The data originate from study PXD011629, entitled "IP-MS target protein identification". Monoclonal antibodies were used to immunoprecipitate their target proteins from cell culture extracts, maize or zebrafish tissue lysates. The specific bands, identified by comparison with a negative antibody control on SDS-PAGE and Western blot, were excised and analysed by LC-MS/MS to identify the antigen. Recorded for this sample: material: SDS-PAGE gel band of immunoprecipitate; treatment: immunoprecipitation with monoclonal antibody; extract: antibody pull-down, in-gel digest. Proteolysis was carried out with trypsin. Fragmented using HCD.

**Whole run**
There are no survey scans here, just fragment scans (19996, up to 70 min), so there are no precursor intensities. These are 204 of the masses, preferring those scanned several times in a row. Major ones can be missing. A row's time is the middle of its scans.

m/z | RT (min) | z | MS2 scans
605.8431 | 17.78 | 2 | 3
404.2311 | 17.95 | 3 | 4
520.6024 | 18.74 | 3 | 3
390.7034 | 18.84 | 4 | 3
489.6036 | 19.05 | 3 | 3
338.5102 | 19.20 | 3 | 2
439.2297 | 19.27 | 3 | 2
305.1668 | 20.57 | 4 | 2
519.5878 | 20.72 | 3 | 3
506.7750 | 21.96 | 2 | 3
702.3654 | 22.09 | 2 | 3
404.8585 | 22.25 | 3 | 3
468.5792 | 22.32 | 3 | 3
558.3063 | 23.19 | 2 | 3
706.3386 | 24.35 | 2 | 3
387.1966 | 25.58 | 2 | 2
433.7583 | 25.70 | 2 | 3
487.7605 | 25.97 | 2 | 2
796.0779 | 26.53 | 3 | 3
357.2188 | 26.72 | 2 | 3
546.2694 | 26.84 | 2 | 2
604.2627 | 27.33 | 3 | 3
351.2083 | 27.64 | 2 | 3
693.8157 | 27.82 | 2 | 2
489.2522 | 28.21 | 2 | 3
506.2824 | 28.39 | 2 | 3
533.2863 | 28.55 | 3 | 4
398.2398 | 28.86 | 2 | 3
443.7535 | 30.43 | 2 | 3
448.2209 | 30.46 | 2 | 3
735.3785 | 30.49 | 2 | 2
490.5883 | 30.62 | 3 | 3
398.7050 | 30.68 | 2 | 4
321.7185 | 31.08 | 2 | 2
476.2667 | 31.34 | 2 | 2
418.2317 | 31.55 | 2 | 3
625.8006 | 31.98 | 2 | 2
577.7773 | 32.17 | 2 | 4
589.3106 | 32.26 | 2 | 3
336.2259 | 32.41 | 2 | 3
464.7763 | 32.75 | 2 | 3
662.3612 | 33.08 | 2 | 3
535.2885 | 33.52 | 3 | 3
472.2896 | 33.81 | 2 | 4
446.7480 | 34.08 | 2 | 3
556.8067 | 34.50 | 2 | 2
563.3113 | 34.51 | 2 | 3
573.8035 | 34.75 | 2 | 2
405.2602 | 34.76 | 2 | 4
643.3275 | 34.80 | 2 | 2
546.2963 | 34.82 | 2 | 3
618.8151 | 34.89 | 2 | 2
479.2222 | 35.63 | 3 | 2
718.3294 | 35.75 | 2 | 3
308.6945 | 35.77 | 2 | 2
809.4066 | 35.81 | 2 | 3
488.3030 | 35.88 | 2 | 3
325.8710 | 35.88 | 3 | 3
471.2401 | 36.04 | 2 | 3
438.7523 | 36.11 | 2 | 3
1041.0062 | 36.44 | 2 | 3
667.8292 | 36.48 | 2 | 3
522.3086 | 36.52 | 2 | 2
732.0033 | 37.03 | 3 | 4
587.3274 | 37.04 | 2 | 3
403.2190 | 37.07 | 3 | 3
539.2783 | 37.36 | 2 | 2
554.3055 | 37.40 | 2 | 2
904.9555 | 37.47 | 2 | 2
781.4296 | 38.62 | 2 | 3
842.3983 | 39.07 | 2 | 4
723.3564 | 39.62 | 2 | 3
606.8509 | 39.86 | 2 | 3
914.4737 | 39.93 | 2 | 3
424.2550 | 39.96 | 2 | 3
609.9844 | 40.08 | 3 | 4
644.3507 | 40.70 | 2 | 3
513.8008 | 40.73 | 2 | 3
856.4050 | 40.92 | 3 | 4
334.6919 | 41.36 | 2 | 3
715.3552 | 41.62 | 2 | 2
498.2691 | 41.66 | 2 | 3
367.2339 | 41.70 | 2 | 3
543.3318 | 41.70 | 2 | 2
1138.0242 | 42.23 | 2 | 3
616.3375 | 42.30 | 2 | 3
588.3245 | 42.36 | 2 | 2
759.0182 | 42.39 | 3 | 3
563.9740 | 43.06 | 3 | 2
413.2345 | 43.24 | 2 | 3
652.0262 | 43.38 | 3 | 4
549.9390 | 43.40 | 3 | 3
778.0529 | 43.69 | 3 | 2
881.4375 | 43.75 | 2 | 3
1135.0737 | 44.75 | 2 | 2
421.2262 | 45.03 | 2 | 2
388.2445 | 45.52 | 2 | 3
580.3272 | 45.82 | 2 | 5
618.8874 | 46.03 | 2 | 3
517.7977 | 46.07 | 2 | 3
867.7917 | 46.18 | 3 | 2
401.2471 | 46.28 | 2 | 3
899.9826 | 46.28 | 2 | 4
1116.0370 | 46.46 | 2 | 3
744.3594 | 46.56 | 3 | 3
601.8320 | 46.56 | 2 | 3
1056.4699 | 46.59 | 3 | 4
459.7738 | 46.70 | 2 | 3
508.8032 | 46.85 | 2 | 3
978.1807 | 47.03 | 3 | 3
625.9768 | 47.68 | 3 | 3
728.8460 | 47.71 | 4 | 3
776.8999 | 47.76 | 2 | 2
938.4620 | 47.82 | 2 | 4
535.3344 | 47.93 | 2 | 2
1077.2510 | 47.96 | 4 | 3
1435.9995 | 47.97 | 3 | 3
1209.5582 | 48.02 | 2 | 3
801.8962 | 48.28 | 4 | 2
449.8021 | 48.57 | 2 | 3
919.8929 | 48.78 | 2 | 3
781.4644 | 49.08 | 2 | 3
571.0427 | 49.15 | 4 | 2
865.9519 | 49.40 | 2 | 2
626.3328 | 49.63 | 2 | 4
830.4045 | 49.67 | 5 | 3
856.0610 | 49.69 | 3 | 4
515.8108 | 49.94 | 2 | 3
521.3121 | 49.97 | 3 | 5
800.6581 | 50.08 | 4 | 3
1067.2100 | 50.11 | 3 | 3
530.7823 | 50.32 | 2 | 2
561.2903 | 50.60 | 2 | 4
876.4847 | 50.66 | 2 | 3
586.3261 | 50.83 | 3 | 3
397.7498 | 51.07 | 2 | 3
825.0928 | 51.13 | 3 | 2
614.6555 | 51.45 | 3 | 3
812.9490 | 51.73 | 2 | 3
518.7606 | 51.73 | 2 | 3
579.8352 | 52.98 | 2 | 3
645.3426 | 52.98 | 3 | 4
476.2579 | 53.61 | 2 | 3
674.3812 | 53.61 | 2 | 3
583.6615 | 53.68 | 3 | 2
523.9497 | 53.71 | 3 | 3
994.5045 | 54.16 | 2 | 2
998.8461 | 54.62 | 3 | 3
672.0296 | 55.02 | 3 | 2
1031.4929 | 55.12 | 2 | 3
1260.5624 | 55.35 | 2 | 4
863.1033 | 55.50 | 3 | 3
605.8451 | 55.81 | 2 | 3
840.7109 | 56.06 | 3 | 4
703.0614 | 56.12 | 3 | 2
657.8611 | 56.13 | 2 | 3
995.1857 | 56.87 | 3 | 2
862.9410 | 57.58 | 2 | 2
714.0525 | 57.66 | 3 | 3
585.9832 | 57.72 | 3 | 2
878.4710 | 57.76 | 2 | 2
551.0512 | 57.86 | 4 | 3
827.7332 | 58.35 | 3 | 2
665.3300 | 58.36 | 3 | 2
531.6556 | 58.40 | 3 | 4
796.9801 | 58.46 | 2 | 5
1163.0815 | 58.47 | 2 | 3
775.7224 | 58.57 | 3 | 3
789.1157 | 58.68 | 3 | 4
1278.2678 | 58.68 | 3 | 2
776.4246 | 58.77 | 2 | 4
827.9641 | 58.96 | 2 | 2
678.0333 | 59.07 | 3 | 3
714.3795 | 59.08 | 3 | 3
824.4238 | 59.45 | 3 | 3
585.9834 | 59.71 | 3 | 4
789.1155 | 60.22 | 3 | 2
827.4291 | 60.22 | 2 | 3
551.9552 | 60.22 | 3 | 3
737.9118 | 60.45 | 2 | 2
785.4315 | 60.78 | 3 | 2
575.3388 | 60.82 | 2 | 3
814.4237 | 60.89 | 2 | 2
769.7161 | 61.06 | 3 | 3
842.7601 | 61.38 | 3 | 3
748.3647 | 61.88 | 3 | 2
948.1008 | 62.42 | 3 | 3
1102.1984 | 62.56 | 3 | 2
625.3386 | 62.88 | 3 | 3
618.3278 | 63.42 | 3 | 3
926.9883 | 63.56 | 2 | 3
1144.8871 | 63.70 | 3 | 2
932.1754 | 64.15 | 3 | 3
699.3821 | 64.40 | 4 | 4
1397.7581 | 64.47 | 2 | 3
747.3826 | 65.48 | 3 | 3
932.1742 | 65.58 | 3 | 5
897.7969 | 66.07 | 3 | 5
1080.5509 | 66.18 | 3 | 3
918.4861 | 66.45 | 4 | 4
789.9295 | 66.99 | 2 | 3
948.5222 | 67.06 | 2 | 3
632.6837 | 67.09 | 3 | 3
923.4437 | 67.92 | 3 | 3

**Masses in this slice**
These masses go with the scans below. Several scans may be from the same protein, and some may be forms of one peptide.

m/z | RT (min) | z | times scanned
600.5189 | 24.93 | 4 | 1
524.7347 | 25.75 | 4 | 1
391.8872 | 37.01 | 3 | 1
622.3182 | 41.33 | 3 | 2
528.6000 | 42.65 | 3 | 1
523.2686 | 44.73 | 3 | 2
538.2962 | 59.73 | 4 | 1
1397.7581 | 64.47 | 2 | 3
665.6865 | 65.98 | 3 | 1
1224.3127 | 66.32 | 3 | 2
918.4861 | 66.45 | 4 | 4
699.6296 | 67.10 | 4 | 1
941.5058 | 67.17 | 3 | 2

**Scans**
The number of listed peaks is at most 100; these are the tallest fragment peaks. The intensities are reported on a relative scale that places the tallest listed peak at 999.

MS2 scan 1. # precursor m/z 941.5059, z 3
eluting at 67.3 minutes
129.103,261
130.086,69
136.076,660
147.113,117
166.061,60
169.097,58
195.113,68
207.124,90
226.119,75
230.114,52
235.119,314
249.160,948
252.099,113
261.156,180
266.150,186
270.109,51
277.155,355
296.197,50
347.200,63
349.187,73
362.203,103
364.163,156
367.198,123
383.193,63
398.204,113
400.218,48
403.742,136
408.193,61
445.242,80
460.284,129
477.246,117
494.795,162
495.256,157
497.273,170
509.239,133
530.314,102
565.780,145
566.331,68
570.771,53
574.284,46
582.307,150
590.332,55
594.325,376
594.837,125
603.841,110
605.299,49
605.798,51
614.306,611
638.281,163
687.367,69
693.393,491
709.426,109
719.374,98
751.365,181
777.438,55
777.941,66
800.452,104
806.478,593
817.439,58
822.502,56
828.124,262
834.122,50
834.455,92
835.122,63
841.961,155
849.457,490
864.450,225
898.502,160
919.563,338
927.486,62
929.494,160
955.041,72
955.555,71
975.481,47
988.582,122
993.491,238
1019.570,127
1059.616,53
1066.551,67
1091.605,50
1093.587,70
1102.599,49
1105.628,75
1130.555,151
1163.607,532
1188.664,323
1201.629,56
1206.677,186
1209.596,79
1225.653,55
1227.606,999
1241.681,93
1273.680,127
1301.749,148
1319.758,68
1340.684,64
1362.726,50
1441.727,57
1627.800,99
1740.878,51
Putative IDs:
  YLPPATQVVLIS[Formyl]ATLPHEILEM[Oxidation]TNK	moderate
Protein: Eukaryotic initiation factor 4A-III (EIF4A3, P38919, Homo sapiens), if the peptide is right
Annotated peaks: y1 = 147.113; y2 = 261.156; y3 = 362.203; y4 = 509.239; y5 = 638.281; y6 = 751.365; y7 = 864.450; y8 = 993.491; y9 = 1130.555; y9(2+) = 565.780; y10 = 1227.606; y10(2+) = 614.306; y11 = 1340.684; y12 = 1441.727; y14 = 1627.800; y15 = 1740.878; y16(2+) = 927.486; y23(2+) = 1273.680; y23(3+) = 849.457; b2 = 277.155; y1-H2O = 129.103; y1-NH3 = 130.086; y4-CH4SO = 445.242; y5-CH4SO = 574.284; y6-CH4SO = 687.367; y7-CH4SO = 800.452; y8-CH4SO = 929.494; y8-H2O = 975.481; y9-CH4SO = 1066.551; y10-CH4SO = 1163.607; y10-H2O = 1209.596; y10-CH4SO(2+) = 582.307; y10-H2O(2+) = 605.299; y10-NH3(2+) = 605.798; y23-CH4SO(2+) = 1241.681; a2 = 249.160; internal PPA = 266.150; internal PHE = 364.163; internal PPAT = 367.198; internal PATQ = 398.204; internal ATQV = 400.218; internal LPHE = 477.246; internal PPATQ = 495.256; internal PATQV = 497.273; internal PHEIL = 590.332; internal PPATQV = 594.325; internal PHEILE = 719.374; immonium Y = 136.076

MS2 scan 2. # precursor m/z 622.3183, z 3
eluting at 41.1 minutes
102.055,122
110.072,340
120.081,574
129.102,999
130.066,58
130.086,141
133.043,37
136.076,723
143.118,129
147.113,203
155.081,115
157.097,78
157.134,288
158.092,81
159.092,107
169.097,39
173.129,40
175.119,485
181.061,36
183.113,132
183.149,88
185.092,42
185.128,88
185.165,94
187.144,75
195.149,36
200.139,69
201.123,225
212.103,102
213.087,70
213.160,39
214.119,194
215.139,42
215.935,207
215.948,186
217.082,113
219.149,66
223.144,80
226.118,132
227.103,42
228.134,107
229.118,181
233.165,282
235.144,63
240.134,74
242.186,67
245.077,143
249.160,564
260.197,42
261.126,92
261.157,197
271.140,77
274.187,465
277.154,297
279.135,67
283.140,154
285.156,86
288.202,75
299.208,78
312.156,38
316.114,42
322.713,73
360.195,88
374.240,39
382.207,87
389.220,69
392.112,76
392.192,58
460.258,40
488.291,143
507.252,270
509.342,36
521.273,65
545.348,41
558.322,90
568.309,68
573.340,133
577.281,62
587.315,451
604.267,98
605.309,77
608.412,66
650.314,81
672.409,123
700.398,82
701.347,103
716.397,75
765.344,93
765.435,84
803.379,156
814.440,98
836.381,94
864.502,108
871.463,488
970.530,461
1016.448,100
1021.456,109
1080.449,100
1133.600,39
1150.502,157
Putative IDs:
  AIKM[Oxidation]LVLDEADEM[Oxidation]LNK	high
Protein: Eukaryotic initiation factor 4A-III (EIF4A3, P38919, Homo sapiens)
Annotated peaks: y1 = 147.113; y2 = 261.157; y3 = 374.240; y4 = 521.273; y5 = 650.314; y6 = 765.344; y7 = 836.381; y9 = 1080.449; b2 = 185.128; b4 = 460.258; b5 = 573.340; b6 = 672.409; y1-H2O = 129.102; y1-NH3 = 130.086; y6-CH4SO = 701.347; y9-CH4SO = 1016.448; b5-CH4SO = 509.342; b6-CH4SO = 608.412; a2 = 157.134; a5 = 545.348; immonium E = 102.055

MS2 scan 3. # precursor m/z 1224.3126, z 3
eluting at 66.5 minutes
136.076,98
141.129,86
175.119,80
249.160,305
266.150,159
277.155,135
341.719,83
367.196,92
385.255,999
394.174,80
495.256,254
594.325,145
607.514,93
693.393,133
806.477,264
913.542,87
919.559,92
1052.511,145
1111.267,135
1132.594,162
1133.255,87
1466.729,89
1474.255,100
Putative IDs:
  YLPPATQVVLISATLPHEILEM[Oxidation]TNKFM[Oxidation]TDPIR	low
Protein: Eukaryotic initiation factor 4A-III (EIF4A3, P38919, Homo sapiens), if the peptide is right
Annotated peaks: y1 = 175.119; y3 = 385.255; y17(2+) = 1052.511; b2 = 277.155; a2 = 249.160; internal PPA = 266.150; internal PPAT = 367.196; internal PPATQ = 495.256; internal PPATQV = 594.325; immonium Y = 136.076

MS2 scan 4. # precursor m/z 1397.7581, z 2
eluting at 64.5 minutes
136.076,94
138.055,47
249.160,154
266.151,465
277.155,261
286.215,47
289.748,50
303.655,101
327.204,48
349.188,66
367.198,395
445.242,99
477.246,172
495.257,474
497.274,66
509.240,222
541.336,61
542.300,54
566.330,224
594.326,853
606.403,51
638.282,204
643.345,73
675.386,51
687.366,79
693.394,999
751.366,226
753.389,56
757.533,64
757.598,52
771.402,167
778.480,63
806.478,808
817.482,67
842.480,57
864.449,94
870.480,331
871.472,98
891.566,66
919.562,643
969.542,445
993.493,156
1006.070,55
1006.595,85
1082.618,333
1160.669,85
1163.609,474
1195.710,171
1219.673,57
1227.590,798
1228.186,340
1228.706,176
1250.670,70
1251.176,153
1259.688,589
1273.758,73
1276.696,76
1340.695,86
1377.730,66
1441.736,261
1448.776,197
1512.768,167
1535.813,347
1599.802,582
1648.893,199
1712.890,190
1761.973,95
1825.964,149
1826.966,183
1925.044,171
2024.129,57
Putative IDs:
  YLPPATQVVLISATLPHEILEM[Oxidation]TNK	very high
Protein: Eukaryotic initiation factor 4A-III (EIF4A3, P38919, Homo sapiens)
Annotated peaks: y4 = 509.240; y5 = 638.282; y6 = 751.366; y7 = 864.449; y8 = 993.493; y10 = 1227.590; y11 = 1340.695; y12 = 1441.736; y13 = 1512.768; y14 = 1599.802; y15 = 1712.890; y16 = 1825.964; y17 = 1925.044; y18 = 2024.129; y23(2+) = 1259.688; b2 = 277.155; b5 = 542.300; b6 = 643.345; b7 = 771.402; b8 = 870.480; b9 = 969.542; b10 = 1082.618; b11 = 1195.710; y4-CH4SO = 445.242; y6-CH4SO = 687.366; y10-CH4SO = 1163.609; y11-CH4SO = 1276.696; y12-CH4SO = 1377.730; y13-CH4SO = 1448.776; y14-CH4SO = 1535.813; y15-CH4SO = 1648.893; y16-CH4SO = 1761.973; y23-H2O(2+) = 1250.670; y23-NH3(2+) = 1251.176; b7-H2O = 753.389; a2 = 249.160; a8 = 842.480; internal PPA = 266.151; internal QVV = 327.204; internal PPAT = 367.198; internal LPHE = 477.246; internal PPATQ = 495.257; internal PATQV = 497.274; internal PPATQV = 594.326; immonium Y = 136.076; y16 13C = 1826.966

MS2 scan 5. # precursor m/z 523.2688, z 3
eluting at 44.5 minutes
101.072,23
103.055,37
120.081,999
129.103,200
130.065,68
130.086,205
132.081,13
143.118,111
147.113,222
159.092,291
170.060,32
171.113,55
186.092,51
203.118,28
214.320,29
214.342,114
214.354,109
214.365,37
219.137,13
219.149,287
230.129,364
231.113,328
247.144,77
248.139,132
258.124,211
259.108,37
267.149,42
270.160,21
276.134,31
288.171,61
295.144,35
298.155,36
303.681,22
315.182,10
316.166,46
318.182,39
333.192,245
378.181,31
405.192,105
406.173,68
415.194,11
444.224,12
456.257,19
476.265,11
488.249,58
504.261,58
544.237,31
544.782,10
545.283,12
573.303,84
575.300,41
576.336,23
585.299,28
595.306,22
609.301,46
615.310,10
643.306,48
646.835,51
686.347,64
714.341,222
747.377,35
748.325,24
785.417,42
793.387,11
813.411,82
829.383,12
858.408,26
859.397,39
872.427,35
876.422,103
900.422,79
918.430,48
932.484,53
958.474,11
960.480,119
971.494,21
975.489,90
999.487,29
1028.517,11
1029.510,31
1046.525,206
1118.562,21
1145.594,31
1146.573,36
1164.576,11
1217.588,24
Putative IDs:
  QFFVAVEREEWK	very high
Protein: Eukaryotic initiation factor 4A-III (EIF4A3, P38919, Homo sapiens)
Annotated peaks: y1 = 147.113; y2 = 333.192; y5 = 747.377; y6 = 876.422; y7 = 975.489; y7(2+) = 488.249; y8 = 1046.525; y9 = 1145.594; y9(2+) = 573.303; y10(2+) = 646.835; b2 = 276.134; y1-H2O = 129.103; y1-NH3 = 130.086; y2-H2O = 315.182; y2-NH3 = 316.166; y3-H2O = 444.224; y6-H2O = 858.408; y6-NH3 = 859.397; y8-H2O = 1028.517; b2-H2O = 258.124; b2-NH3 = 259.108; b3-H2O = 405.192; b3-NH3 = 406.173; b4-H2O = 504.261; b5-H2O = 575.300; b9-H2O(2+) = 544.782; b10-H2O = 1217.588; b10-H2O(2+) = 609.301; a1 = 101.072; a2 = 248.139; internal VA-CO = 143.118; internal VA = 171.113; internal FV-CO = 219.149; internal FV = 247.144; internal FF-CO = 267.149; internal FF = 295.144; internal FVA = 318.182; internal ERE = 415.194; internal AVER = 456.257; internal EREE = 544.237; immonium F = 120.081; immonium W = 159.092; b9-H2O(2+) 13C = 545.283

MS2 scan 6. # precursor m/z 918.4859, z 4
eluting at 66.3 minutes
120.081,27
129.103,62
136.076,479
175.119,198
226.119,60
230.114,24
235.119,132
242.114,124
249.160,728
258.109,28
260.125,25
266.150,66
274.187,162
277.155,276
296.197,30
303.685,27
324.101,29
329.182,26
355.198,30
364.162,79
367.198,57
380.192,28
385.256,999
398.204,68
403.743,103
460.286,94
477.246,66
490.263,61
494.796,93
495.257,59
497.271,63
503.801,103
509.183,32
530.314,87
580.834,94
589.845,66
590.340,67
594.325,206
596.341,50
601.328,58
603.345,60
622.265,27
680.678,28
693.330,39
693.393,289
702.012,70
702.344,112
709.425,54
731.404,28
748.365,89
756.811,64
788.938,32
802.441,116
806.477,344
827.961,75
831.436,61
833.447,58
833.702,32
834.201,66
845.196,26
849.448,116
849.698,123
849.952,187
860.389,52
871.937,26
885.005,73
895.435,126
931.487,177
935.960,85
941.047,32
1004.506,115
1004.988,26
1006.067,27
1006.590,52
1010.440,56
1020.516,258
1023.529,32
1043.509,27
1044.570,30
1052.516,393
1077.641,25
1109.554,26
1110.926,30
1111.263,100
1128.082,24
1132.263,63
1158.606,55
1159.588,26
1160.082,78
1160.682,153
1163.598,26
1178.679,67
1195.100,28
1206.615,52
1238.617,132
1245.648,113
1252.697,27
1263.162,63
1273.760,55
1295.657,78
Putative IDs:
  YLPPATQVVLISATLPHEILEM[Oxidation]TNKFM[Oxidation]TDPIR	high
Protein: Eukaryotic initiation factor 4A-III (EIF4A3, P38919, Homo sapiens)
Annotated peaks: y1 = 175.119; y3 = 385.256; y5 = 601.328; y6 = 748.365; y7 = 895.435; y8 = 1023.529; y10 = 1238.617; y11(2+) = 693.330; y17(2+) = 1052.516; y17(3+) = 702.012; y19(2+) = 1159.588; y20(2+) = 1195.100; y30(3+) = 1132.263; y30(4+) = 849.448; b2 = 277.155; y7-CH4SO = 831.436; y17-CH4SO(2+) = 1020.516; y17-H2O(2+) = 1043.509; b11-NH3 = 1178.679; a2 = 249.160; internal SAT-H2O = 242.114; internal SAT = 260.125; internal PPA = 266.150; internal TQV = 329.182; internal PHE = 364.162; internal PPAT = 367.198; internal HEI = 380.192; internal PATQ = 398.204; internal LPHE = 477.246; internal PPATQ = 495.257; internal PATQV = 497.271; internal PPATQV = 594.325; internal PATQVV = 596.341; immonium F = 120.081; immonium Y = 136.076; y17(3+) 13C = 702.344; y30(4+) 13C = 849.698; y30(4+) 13C2 = 849.952

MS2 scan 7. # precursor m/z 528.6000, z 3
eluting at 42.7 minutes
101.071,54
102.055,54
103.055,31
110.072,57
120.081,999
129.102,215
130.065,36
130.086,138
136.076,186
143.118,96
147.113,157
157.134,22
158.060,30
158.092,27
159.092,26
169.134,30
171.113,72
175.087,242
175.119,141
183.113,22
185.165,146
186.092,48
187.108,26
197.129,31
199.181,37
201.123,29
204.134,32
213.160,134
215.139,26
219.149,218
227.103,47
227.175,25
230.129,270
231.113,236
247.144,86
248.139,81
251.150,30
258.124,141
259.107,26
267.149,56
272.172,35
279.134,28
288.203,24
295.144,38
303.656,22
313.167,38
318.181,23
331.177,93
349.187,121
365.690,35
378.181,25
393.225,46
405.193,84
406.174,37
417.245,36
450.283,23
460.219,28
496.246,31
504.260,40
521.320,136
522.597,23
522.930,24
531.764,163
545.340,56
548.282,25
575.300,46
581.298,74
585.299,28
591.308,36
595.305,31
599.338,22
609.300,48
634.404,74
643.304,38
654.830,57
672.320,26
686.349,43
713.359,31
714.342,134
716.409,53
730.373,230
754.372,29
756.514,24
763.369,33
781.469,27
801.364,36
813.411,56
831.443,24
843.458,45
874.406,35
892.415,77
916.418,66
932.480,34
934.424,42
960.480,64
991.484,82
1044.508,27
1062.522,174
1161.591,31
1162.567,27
Compared with scan 5, the neutral mass is about 15.99 Da heavier. Shared peaks include scan 5's y1. Moved by the same mass, divided by the ion's charge: that scan's y2 to 349.187, y5 to 763.369, y6 to 892.415, y7 to 991.484, y7(2+) to 496.246.
Putative IDs:
  QFFVAVEREEW[Oxidation]K	high
Protein: Eukaryotic initiation factor 4A-III (EIF4A3, P38919, Homo sapiens)
Annotated peaks: y1 = 147.113; y2 = 349.187; y5 = 763.369; y6 = 892.415; y7 = 991.484; y7(2+) = 496.246; y8 = 1062.522; y8(2+) = 531.764; y9 = 1161.591; y9(2+) = 581.298; y10(2+) = 654.830; y1-H2O = 129.102; y1-NH3 = 130.086; y2-H2O = 331.177; y3-H2O = 460.219; y6-H2O = 874.406; y8-H2O = 1044.508; b2-H2O = 258.124; b2-NH3 = 259.107; b3-H2O = 405.193; b3-NH3 = 406.174; b4-H2O = 504.260; b5-H2O = 575.300; b10-H2O(2+) = 609.300; a1 = 101.071; a2 = 248.139; prec-H2O(3+) = 522.597; prec-NH3(3+) = 522.930; internal FVA = 318.181; immonium E = 102.055; immonium F = 120.081; immonium W = 159.092

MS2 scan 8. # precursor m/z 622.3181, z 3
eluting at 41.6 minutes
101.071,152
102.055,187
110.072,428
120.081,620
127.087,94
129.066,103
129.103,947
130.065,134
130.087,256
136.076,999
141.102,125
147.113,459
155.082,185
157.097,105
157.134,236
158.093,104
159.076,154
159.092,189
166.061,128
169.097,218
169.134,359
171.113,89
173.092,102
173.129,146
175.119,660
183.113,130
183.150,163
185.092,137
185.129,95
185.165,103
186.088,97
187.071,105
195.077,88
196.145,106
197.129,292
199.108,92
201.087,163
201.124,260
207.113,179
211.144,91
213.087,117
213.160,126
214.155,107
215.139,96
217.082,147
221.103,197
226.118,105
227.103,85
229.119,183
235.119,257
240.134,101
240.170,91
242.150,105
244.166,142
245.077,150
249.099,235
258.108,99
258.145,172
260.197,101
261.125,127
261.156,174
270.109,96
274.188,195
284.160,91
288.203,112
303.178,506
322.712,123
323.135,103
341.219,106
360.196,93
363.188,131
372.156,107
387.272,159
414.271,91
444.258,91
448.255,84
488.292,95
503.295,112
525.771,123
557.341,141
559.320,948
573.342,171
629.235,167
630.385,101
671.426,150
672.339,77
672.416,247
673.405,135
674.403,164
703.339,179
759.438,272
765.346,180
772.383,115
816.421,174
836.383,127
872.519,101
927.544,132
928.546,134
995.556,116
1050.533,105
Same precursor as scan 2 and at about the same time. Recurring here: scan 2's b2, b5, b6, y1, y2, y6 and y7.
Putative IDs:
  AIKM[Oxidation]LVLDEADEM[Oxidation]LNK	high
Protein: Eukaryotic initiation factor 4A-III (EIF4A3, P38919, Homo sapiens)
Annotated peaks: y1 = 147.113; y2 = 261.156; y6 = 765.346; y7 = 836.383; b2 = 185.129; b5 = 573.342; b6 = 672.416; y1-H2O = 129.103; y1-NH3 = 130.087; y7-CH4SO = 772.383; a2 = 157.134; immonium E = 102.055

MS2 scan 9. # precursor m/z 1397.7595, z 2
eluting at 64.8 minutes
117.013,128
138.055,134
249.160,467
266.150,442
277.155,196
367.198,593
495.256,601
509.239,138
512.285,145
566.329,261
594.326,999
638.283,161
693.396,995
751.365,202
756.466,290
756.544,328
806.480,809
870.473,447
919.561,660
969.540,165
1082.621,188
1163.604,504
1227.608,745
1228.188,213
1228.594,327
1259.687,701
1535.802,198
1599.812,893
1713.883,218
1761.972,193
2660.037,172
The same precursor as scan 4 and at about the same time. The peaks in common include scan 4's b9, b10, y4, y5, y6, y10, y14 and y23(2+).
Putative IDs:
  YLPPATQVVLISATLPHEILEM[Oxidation]TNK	high
Protein: Eukaryotic initiation factor 4A-III (EIF4A3, P38919, Homo sapiens)
Annotated peaks: y4 = 509.239; y5 = 638.283; y6 = 751.365; y10 = 1227.608; y14 = 1599.812; y23(2+) = 1259.687; b2 = 277.155; b8 = 870.473; b9 = 969.540; b10 = 1082.621; y10-CH4SO = 1163.604; y14-CH4SO = 1535.802; y16-CH4SO = 1761.972; a2 = 249.160; internal PPA = 266.150; internal PPAT = 367.198; internal PPATQ = 495.256; internal PPATQV = 594.326

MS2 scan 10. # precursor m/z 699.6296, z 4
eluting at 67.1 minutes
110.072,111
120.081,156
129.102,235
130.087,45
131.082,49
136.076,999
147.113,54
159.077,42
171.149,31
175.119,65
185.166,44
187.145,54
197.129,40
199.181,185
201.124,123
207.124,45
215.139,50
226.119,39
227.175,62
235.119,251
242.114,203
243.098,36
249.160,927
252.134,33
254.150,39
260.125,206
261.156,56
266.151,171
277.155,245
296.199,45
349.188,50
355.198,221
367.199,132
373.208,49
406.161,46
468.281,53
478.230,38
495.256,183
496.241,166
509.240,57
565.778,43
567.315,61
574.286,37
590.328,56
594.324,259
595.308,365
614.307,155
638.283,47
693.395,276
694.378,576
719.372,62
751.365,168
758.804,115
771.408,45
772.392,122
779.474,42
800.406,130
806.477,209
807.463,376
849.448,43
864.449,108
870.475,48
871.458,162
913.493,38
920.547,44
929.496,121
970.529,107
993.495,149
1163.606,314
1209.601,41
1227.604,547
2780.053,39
Relative to scan 9, this peptide measures about 0.98 Da heavier. Recurring here: scan 9's b2, y4, y5, y6 and y10. Moved by the same mass: scan 9's b8 to 871.458, b9 to 970.529.
Putative IDs:
  YLPPATQ[Deamidated]VVLISATLPHEILEM[Oxidation]TNK	moderate
  YLPPATQVVLISATLPHEILEM[Oxidation]TNK with an M+1 precursor	very low
Either deamidation, or the instrument picked a heavier isotope.
Protein: Eukaryotic initiation factor 4A-III (EIF4A3, P38919, Homo sapiens)
Annotated peaks (best match): y1 = 147.113; y2 = 261.156; y2(2+) = 131.082; y4 = 509.240; y5 = 638.283; y6 = 751.365; y7 = 864.449; y8 = 993.495; y9(2+) = 565.778; y10 = 1227.604; y10(2+) = 614.307; y14(2+) = 800.406; y16(2+) = 913.493; b2 = 277.155; b7 = 772.392; b8 = 871.458; b9 = 970.529; y1-H2O = 129.102; y1-NH3 = 130.087; y5-CH4SO = 574.286; y8-CH4SO = 929.496; y10-CH4SO = 1163.606; y10-H2O = 1209.601; a2 = 249.160; internal SA = 159.077; internal TL-CO = 187.145; internal TL-H2O = 197.129; internal LI-CO = 199.181; internal IS = 201.124; internal PH-CO = 207.124; internal TL = 215.139; internal LI = 227.175; internal PH = 235.119; internal SAT-H2O = 242.114; internal SAT = 260.125; internal PPA = 266.151; internal PPAT = 367.199; internal ISAT = 373.208; internal PPATQ[Deamidated] = 496.241; internal PHEIL = 590.328; internal PPATQ[Deamidated]V = 595.308; internal PHEILE = 719.372; immonium H = 110.072; immonium Y = 136.076

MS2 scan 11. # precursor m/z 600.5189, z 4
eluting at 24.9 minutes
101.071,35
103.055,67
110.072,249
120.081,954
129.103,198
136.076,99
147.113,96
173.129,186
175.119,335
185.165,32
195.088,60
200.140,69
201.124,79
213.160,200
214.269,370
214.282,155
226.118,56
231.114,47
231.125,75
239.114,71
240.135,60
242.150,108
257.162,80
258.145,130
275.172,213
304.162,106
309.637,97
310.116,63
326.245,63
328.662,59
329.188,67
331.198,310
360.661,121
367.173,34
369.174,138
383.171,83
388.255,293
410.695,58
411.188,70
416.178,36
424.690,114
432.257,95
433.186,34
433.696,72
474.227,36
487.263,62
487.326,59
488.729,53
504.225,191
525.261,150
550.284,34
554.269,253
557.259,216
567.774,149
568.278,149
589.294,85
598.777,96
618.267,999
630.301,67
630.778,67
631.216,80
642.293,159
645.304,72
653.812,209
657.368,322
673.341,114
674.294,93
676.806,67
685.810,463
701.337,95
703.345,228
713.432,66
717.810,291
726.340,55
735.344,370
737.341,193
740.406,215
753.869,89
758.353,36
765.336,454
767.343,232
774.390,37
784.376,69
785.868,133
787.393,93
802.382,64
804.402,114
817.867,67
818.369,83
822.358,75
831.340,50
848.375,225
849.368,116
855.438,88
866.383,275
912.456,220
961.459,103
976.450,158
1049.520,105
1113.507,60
Putative IDs:
  M[Oxidation]REANFTVSSMHGDM[Dioxidation]PQKER	moderate
  M[Oxidation]REANFTVSSM[Dioxidation]HGDMPQKER	very low
Localization is not certain.
Protein: Eukaryotic initiation factor 4A-III (EIF4A3, P38919, Homo sapiens)
Annotated peaks (best match): y1 = 175.119; y2 = 304.162; y3 = 432.257; y5 = 657.368; y5(2+) = 329.188; y10(2+) = 630.778; y11(2+) = 674.294; y12(2+) = 717.810; y13(2+) = 767.343; y14(2+) = 817.867; b3 = 433.186; b4 = 504.225; b5 = 618.267; b5(2+) = 309.637; b6 = 765.336; b6(2+) = 383.171; b7 = 866.383; b7(2+) = 433.696; y6-H2O = 802.382; b5-CH4SO = 554.269; b6-CH4SO = 701.337; b7-H2O = 848.375; b7-H2O(2+) = 424.690; b8-H2O(2+) = 474.227; a6 = 737.341; internal HGD = 310.116; immonium Q = 101.071; immonium H = 110.072; immonium F = 120.081; y14(2+) 13C = 818.369

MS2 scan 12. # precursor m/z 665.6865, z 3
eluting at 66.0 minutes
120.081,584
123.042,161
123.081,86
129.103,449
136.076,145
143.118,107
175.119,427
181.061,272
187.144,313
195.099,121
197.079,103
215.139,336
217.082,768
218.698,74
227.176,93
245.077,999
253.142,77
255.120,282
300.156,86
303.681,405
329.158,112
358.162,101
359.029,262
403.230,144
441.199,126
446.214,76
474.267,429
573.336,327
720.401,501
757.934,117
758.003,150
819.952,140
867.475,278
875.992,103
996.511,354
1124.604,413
Putative IDs:
  DELTLEGIKQ[Deamidated]FFVAVER	very high
Protein: Eukaryotic initiation factor 4A-III (EIF4A3, P38919, Homo sapiens)
Annotated peaks: y1 = 175.119; y3 = 403.230; y4 = 474.267; y5 = 573.336; y6 = 720.401; y7 = 867.475; y8 = 996.511; y9 = 1124.604; y15(2+) = 875.992; b2 = 245.077; b3 = 358.162; b4-H2O = 441.199; a2 = 217.082; internal LT-CO = 187.144; internal LT = 215.139; internal LEG = 300.156; immonium F = 120.081

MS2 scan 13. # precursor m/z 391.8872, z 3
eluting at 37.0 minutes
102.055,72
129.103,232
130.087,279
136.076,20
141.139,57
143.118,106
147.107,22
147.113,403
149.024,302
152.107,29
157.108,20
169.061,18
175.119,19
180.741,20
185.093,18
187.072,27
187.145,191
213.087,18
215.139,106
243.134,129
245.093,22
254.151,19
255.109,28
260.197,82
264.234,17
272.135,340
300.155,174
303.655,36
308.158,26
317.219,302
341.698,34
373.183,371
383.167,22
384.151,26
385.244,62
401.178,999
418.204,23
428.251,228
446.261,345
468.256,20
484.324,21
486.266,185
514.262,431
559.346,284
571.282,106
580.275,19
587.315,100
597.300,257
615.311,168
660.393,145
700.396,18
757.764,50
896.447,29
Putative IDs:
  RDELTLEGIK	very high
Protein: Eukaryotic initiation factor 4A-III (EIF4A3, P38919, Homo sapiens) (or a close relative)
Annotated peaks: y1 = 147.113; y2 = 260.197; y3 = 317.219; y4 = 446.261; y5 = 559.346; y6 = 660.393; b2 = 272.135; b3 = 401.178; b4 = 514.262; b5 = 615.311; b5(2+) = 308.158; y1-H2O = 129.103; y1-NH3 = 130.087; y4-H2O = 428.251; b2-NH3 = 255.109; b3-H2O = 383.167; b3-NH3 = 384.151; b5-H2O = 597.300; b8-H2O = 896.447; a3 = 373.183; a4 = 486.266; a5 = 587.315; internal EG-H2O = 169.061; internal EG = 187.072; internal LT-CO = 187.145; internal LT = 215.139; internal EL = 243.134; internal LEG = 300.155; immonium E = 102.055

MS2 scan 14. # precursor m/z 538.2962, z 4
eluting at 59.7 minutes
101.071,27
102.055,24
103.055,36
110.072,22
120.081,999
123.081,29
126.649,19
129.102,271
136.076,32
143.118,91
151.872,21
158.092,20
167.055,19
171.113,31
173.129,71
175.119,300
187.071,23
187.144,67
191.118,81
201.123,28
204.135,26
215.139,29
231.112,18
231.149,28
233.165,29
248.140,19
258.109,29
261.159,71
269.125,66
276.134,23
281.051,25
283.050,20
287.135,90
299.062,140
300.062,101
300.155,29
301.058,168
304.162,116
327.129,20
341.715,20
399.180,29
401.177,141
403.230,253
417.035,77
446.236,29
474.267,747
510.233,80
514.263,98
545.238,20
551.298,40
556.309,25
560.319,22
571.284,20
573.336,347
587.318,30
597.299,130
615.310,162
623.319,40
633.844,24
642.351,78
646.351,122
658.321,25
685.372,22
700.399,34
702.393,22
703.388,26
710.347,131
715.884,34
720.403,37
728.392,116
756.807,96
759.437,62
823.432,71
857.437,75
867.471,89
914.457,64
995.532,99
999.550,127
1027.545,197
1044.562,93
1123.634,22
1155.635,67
Relative to scan 13, this peptide measures about 976.52 Da heavier. Shared peaks include that scan's b3, b4 and b5. Moved by the same mass: scan 13's y1 to 1123.634 (y9 here).
Putative IDs:
  RDELTLEGIKQFFVAVER	very high
Protein: Eukaryotic initiation factor 4A-III (EIF4A3, P38919, Homo sapiens)
Annotated peaks: y1 = 175.119; y2 = 304.162; y3 = 403.230; y4 = 474.267; y5 = 573.336; y6 = 720.403; y7 = 867.471; y8 = 995.532; y9 = 1123.634; b3 = 401.177; b4 = 514.263; b5 = 615.310; b6 = 728.392; b7 = 857.437; b8 = 914.457; b9 = 1027.545; b10 = 1155.635; b11(2+) = 642.351; b12(2+) = 715.884; y1-NH3 = 158.092; y2-NH3 = 287.135; y5-NH3 = 556.309; y6-H2O = 702.393; b5-H2O = 597.299; b11-NH3(2+) = 633.844; a5 = 587.318; a6 = 700.399; a9 = 999.550; internal GI-CO = 143.118; internal GI = 171.113; internal EG = 187.071; internal LT-CO = 187.144; internal LT = 215.139; internal QF-CO = 248.140; internal QF = 276.134; internal LEG = 300.155; internal KQFF = 551.298; immonium Q = 101.071; immonium E = 102.055; immonium F = 120.081

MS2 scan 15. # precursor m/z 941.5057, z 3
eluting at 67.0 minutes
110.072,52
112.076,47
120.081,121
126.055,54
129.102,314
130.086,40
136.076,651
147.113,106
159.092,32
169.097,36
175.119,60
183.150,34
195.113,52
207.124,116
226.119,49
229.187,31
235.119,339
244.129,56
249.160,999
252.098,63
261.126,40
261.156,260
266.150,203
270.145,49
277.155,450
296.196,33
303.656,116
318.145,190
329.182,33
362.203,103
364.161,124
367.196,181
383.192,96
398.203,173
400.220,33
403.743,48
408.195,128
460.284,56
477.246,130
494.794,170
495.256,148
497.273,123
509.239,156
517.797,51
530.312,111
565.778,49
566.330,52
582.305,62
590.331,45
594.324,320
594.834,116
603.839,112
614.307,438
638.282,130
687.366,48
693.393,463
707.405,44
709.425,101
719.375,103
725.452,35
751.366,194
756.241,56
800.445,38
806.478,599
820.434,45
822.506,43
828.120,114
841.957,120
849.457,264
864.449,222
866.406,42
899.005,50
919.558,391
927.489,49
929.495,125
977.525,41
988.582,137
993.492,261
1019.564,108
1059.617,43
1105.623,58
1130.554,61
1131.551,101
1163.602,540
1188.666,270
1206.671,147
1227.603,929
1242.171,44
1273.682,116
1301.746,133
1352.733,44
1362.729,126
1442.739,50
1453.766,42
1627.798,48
Relative to scan 9, this peptide measures about 27.99 Da heavier. Shared peaks include scan 9's b2, y4, y5, y6 and y10. Shifted by that mass, divided by the ion's charge: scan 9's y14 to 1627.798, y23(2+) to 1273.682.
Putative IDs:
  YLPPATQVVLIS[Formyl]ATLPHEILEM[Oxidation]TNK	low
  YLPPATQVVLISAT[Formyl]LPHEILEM[Oxidation]TNK	very low
Localization is not certain.
Protein: Eukaryotic initiation factor 4A-III (EIF4A3, P38919, Homo sapiens)
Annotated peaks (best match): y1 = 147.113; y2 = 261.156; y3 = 362.203; y4 = 509.239; y5 = 638.282; y6 = 751.366; y7 = 864.449; y8 = 993.492; y9 = 1130.554; y9(2+) = 565.778; y10 = 1227.603; y10(2+) = 614.307; y14 = 1627.798; y16(2+) = 927.489; y23(2+) = 1273.682; y23(3+) = 849.457; b2 = 277.155; y1-H2O = 129.102; y1-NH3 = 130.086; y2-NH3 = 244.129; y6-CH4SO = 687.366; y8-CH4SO = 929.495; y10-CH4SO = 1163.602; y10-CH4SO(2+) = 582.305; a2 = 249.160; internal PPA = 266.150; internal PAT = 270.145; internal TQV = 329.182; internal PHE = 364.161; internal PPAT = 367.196; internal PATQ = 398.203; internal ATQV = 400.220; internal LPHE = 477.246; internal PPATQ = 495.256; internal PATQV = 497.273; internal PHEIL = 590.331; internal PPATQV = 594.324; internal PHEILE = 719.375; immonium H = 110.072; immonium Y = 136.076

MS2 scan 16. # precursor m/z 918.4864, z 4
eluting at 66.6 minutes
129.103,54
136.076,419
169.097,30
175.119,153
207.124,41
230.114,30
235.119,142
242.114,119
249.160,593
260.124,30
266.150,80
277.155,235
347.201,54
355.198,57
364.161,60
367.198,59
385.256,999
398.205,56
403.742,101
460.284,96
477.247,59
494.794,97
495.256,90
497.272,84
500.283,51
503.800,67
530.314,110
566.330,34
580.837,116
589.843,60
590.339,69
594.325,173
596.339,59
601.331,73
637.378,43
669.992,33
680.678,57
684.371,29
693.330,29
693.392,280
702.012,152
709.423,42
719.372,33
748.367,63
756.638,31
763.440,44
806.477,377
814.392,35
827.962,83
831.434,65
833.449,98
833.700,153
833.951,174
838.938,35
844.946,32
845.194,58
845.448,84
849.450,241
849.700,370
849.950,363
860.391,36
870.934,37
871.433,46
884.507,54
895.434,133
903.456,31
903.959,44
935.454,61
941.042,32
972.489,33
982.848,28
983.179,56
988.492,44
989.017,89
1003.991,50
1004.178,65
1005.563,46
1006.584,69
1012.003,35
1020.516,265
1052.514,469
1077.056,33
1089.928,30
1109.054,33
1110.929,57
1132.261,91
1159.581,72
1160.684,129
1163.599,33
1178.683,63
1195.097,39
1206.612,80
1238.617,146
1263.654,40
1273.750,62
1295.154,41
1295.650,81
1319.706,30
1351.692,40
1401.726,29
Same precursor as scan 6 and at about the same time. Shared peaks include scan 6's y10, y11(2+), y17(2+), y17(3+), y19(2+), y20(2+), y30(3+) and y30(4+).
Putative IDs:
  YLPPATQVVLISATLPHEILEM[Oxidation]TNKFM[Oxidation]TDPIR	very high
Protein: Eukaryotic initiation factor 4A-III (EIF4A3, P38919, Homo sapiens)
Annotated peaks: y1 = 175.119; y3 = 385.256; y4 = 500.283; y5 = 601.331; y6 = 748.367; y7 = 895.434; y10 = 1238.617; y11(2+) = 693.330; y13(2+) = 814.392; y14(2+) = 870.934; y15(2+) = 935.454; y16(2+) = 1003.991; y17(2+) = 1052.514; y17(3+) = 702.012; y18(2+) = 1109.054; y19(2+) = 1159.581; y20(2+) = 1195.097; y22(2+) = 1295.154; y23(2+) = 1351.692; y30(3+) = 1132.261; y30(4+) = 849.450; b2 = 277.155; y6-CH4SO = 684.371; y7-CH4SO = 831.434; y14-CH4SO(2+) = 838.938; y15-CH4SO(2+) = 903.456; y17-CH4SO(2+) = 1020.516; y18-CH4SO(2+) = 1077.056; y23-CH4SO(2+) = 1319.706; b11-NH3 = 1178.683; a2 = 249.160; internal SAT-H2O = 242.114; internal SAT = 260.124; internal PPA = 266.150; internal PHE = 364.161; internal PPAT = 367.198; internal PATQ = 398.205; internal LPHE = 477.247; internal PPATQ = 495.256; internal PATQV = 497.272; internal PPATQV = 594.325; internal PATQVV = 596.339; internal PHEILE = 719.372; immonium Y = 136.076; y30(4+) 13C = 849.700; y30(4+) 13C2 = 849.950; y14(2+) 13C = 871.433; y15-CH4SO(2+) 13C = 903.959; y22(2+) 13C = 1295.650

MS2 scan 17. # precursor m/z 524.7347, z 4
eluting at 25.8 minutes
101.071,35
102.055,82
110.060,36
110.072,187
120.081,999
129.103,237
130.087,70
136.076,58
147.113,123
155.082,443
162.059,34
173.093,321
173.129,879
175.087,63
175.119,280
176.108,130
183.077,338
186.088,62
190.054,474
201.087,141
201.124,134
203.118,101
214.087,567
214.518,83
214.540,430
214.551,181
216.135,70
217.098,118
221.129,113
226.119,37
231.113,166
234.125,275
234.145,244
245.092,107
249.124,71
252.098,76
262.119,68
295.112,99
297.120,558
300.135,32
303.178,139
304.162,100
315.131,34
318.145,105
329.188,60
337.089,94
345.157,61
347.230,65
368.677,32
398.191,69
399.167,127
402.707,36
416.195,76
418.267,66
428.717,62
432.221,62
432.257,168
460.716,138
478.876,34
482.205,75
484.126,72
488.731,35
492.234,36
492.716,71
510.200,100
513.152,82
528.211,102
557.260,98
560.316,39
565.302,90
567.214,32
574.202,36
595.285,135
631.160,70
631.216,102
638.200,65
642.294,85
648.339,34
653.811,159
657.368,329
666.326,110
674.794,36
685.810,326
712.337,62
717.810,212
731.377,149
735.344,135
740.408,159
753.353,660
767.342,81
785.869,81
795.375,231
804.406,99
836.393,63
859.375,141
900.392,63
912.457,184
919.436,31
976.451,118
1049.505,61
Putative IDs:
  EANFTVSSM[Oxidation]HGDM[Oxidation]PQKER	very high
Protein: Eukaryotic initiation factor 4A-III (EIF4A3, P38919, Homo sapiens)
Annotated peaks: y1 = 175.119; y2 = 304.162; y3 = 432.257; y4 = 560.316; y5 = 657.368; y5(2+) = 329.188; y6 = 804.406; y6(2+) = 402.707; y7 = 919.436; y8 = 976.451; y8(2+) = 488.731; y9(2+) = 557.260; y12(2+) = 717.810; y12(3+) = 478.876; y13(2+) = 767.342; b2 = 201.087; b3 = 315.131; y6-CH4SO = 740.408; y8-CH4SO = 912.457; y12-CH4SO(2+) = 685.810; y13-CH4SO(2+) = 735.344; b2-H2O = 183.077; b3-H2O = 297.120; a1 = 102.055; a2 = 173.093; immonium Q = 101.071; immonium H = 110.072; immonium F = 120.081

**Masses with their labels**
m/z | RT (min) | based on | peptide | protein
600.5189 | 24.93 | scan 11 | M[Oxidation]REANFTVSSMHGDM[Dioxidation]PQKER (site uncertain) | EIF4A3
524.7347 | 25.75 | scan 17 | EANFTVSSM[Oxidation]HGDM[Oxidation]PQKER | EIF4A3
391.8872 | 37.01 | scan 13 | RDELTLEGIK | EIF4A3 (or a close relative)
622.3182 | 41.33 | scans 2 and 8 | AIKM[Oxidation]LVLDEADEM[Oxidation]LNK | EIF4A3
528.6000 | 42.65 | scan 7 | QFFVAVEREEW[Oxidation]K | EIF4A3
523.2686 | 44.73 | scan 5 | QFFVAVEREEWK | EIF4A3
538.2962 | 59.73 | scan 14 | RDELTLEGIKQFFVAVER | EIF4A3
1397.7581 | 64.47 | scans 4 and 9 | YLPPATQVVLISATLPHEILEM[Oxidation]TNK | EIF4A3
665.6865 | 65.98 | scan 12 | DELTLEGIKQ[Deamidated]FFVAVER | EIF4A3
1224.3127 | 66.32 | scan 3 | YLPPATQVVLISATLPHEILEM[Oxidation]TNKFM[Oxidation]TDPIR (uncertain) | EIF4A3, if the peptide is right
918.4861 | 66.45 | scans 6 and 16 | YLPPATQVVLISATLPHEILEM[Oxidation]TNKFM[Oxidation]TDPIR | EIF4A3
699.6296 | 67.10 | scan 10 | YLPPATQ[Deamidated]VVLISATLPHEILEM[Oxidation]TNK (uncertain) | EIF4A3
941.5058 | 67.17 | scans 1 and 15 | YLPPATQVVLIS[Formyl]ATLPHEILEM[Oxidation]TNK (uncertain) | EIF4A3, if the peptide is right

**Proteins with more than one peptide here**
- Scans 2, 4, 5, 6, 7, 8, 9, 10, 11, 12, 13, 14, 15, 16 and 17: 9 peptides of Eukaryotic initiation factor 4A-III (EIF4A3, P38919, Homo sapiens). These scans cover residues 180-195, 207-238, 243-264 and 297-316 of its 411 residues. 1 of the peptides could also come from a close relative. Scans 1 and 3 may belong here too.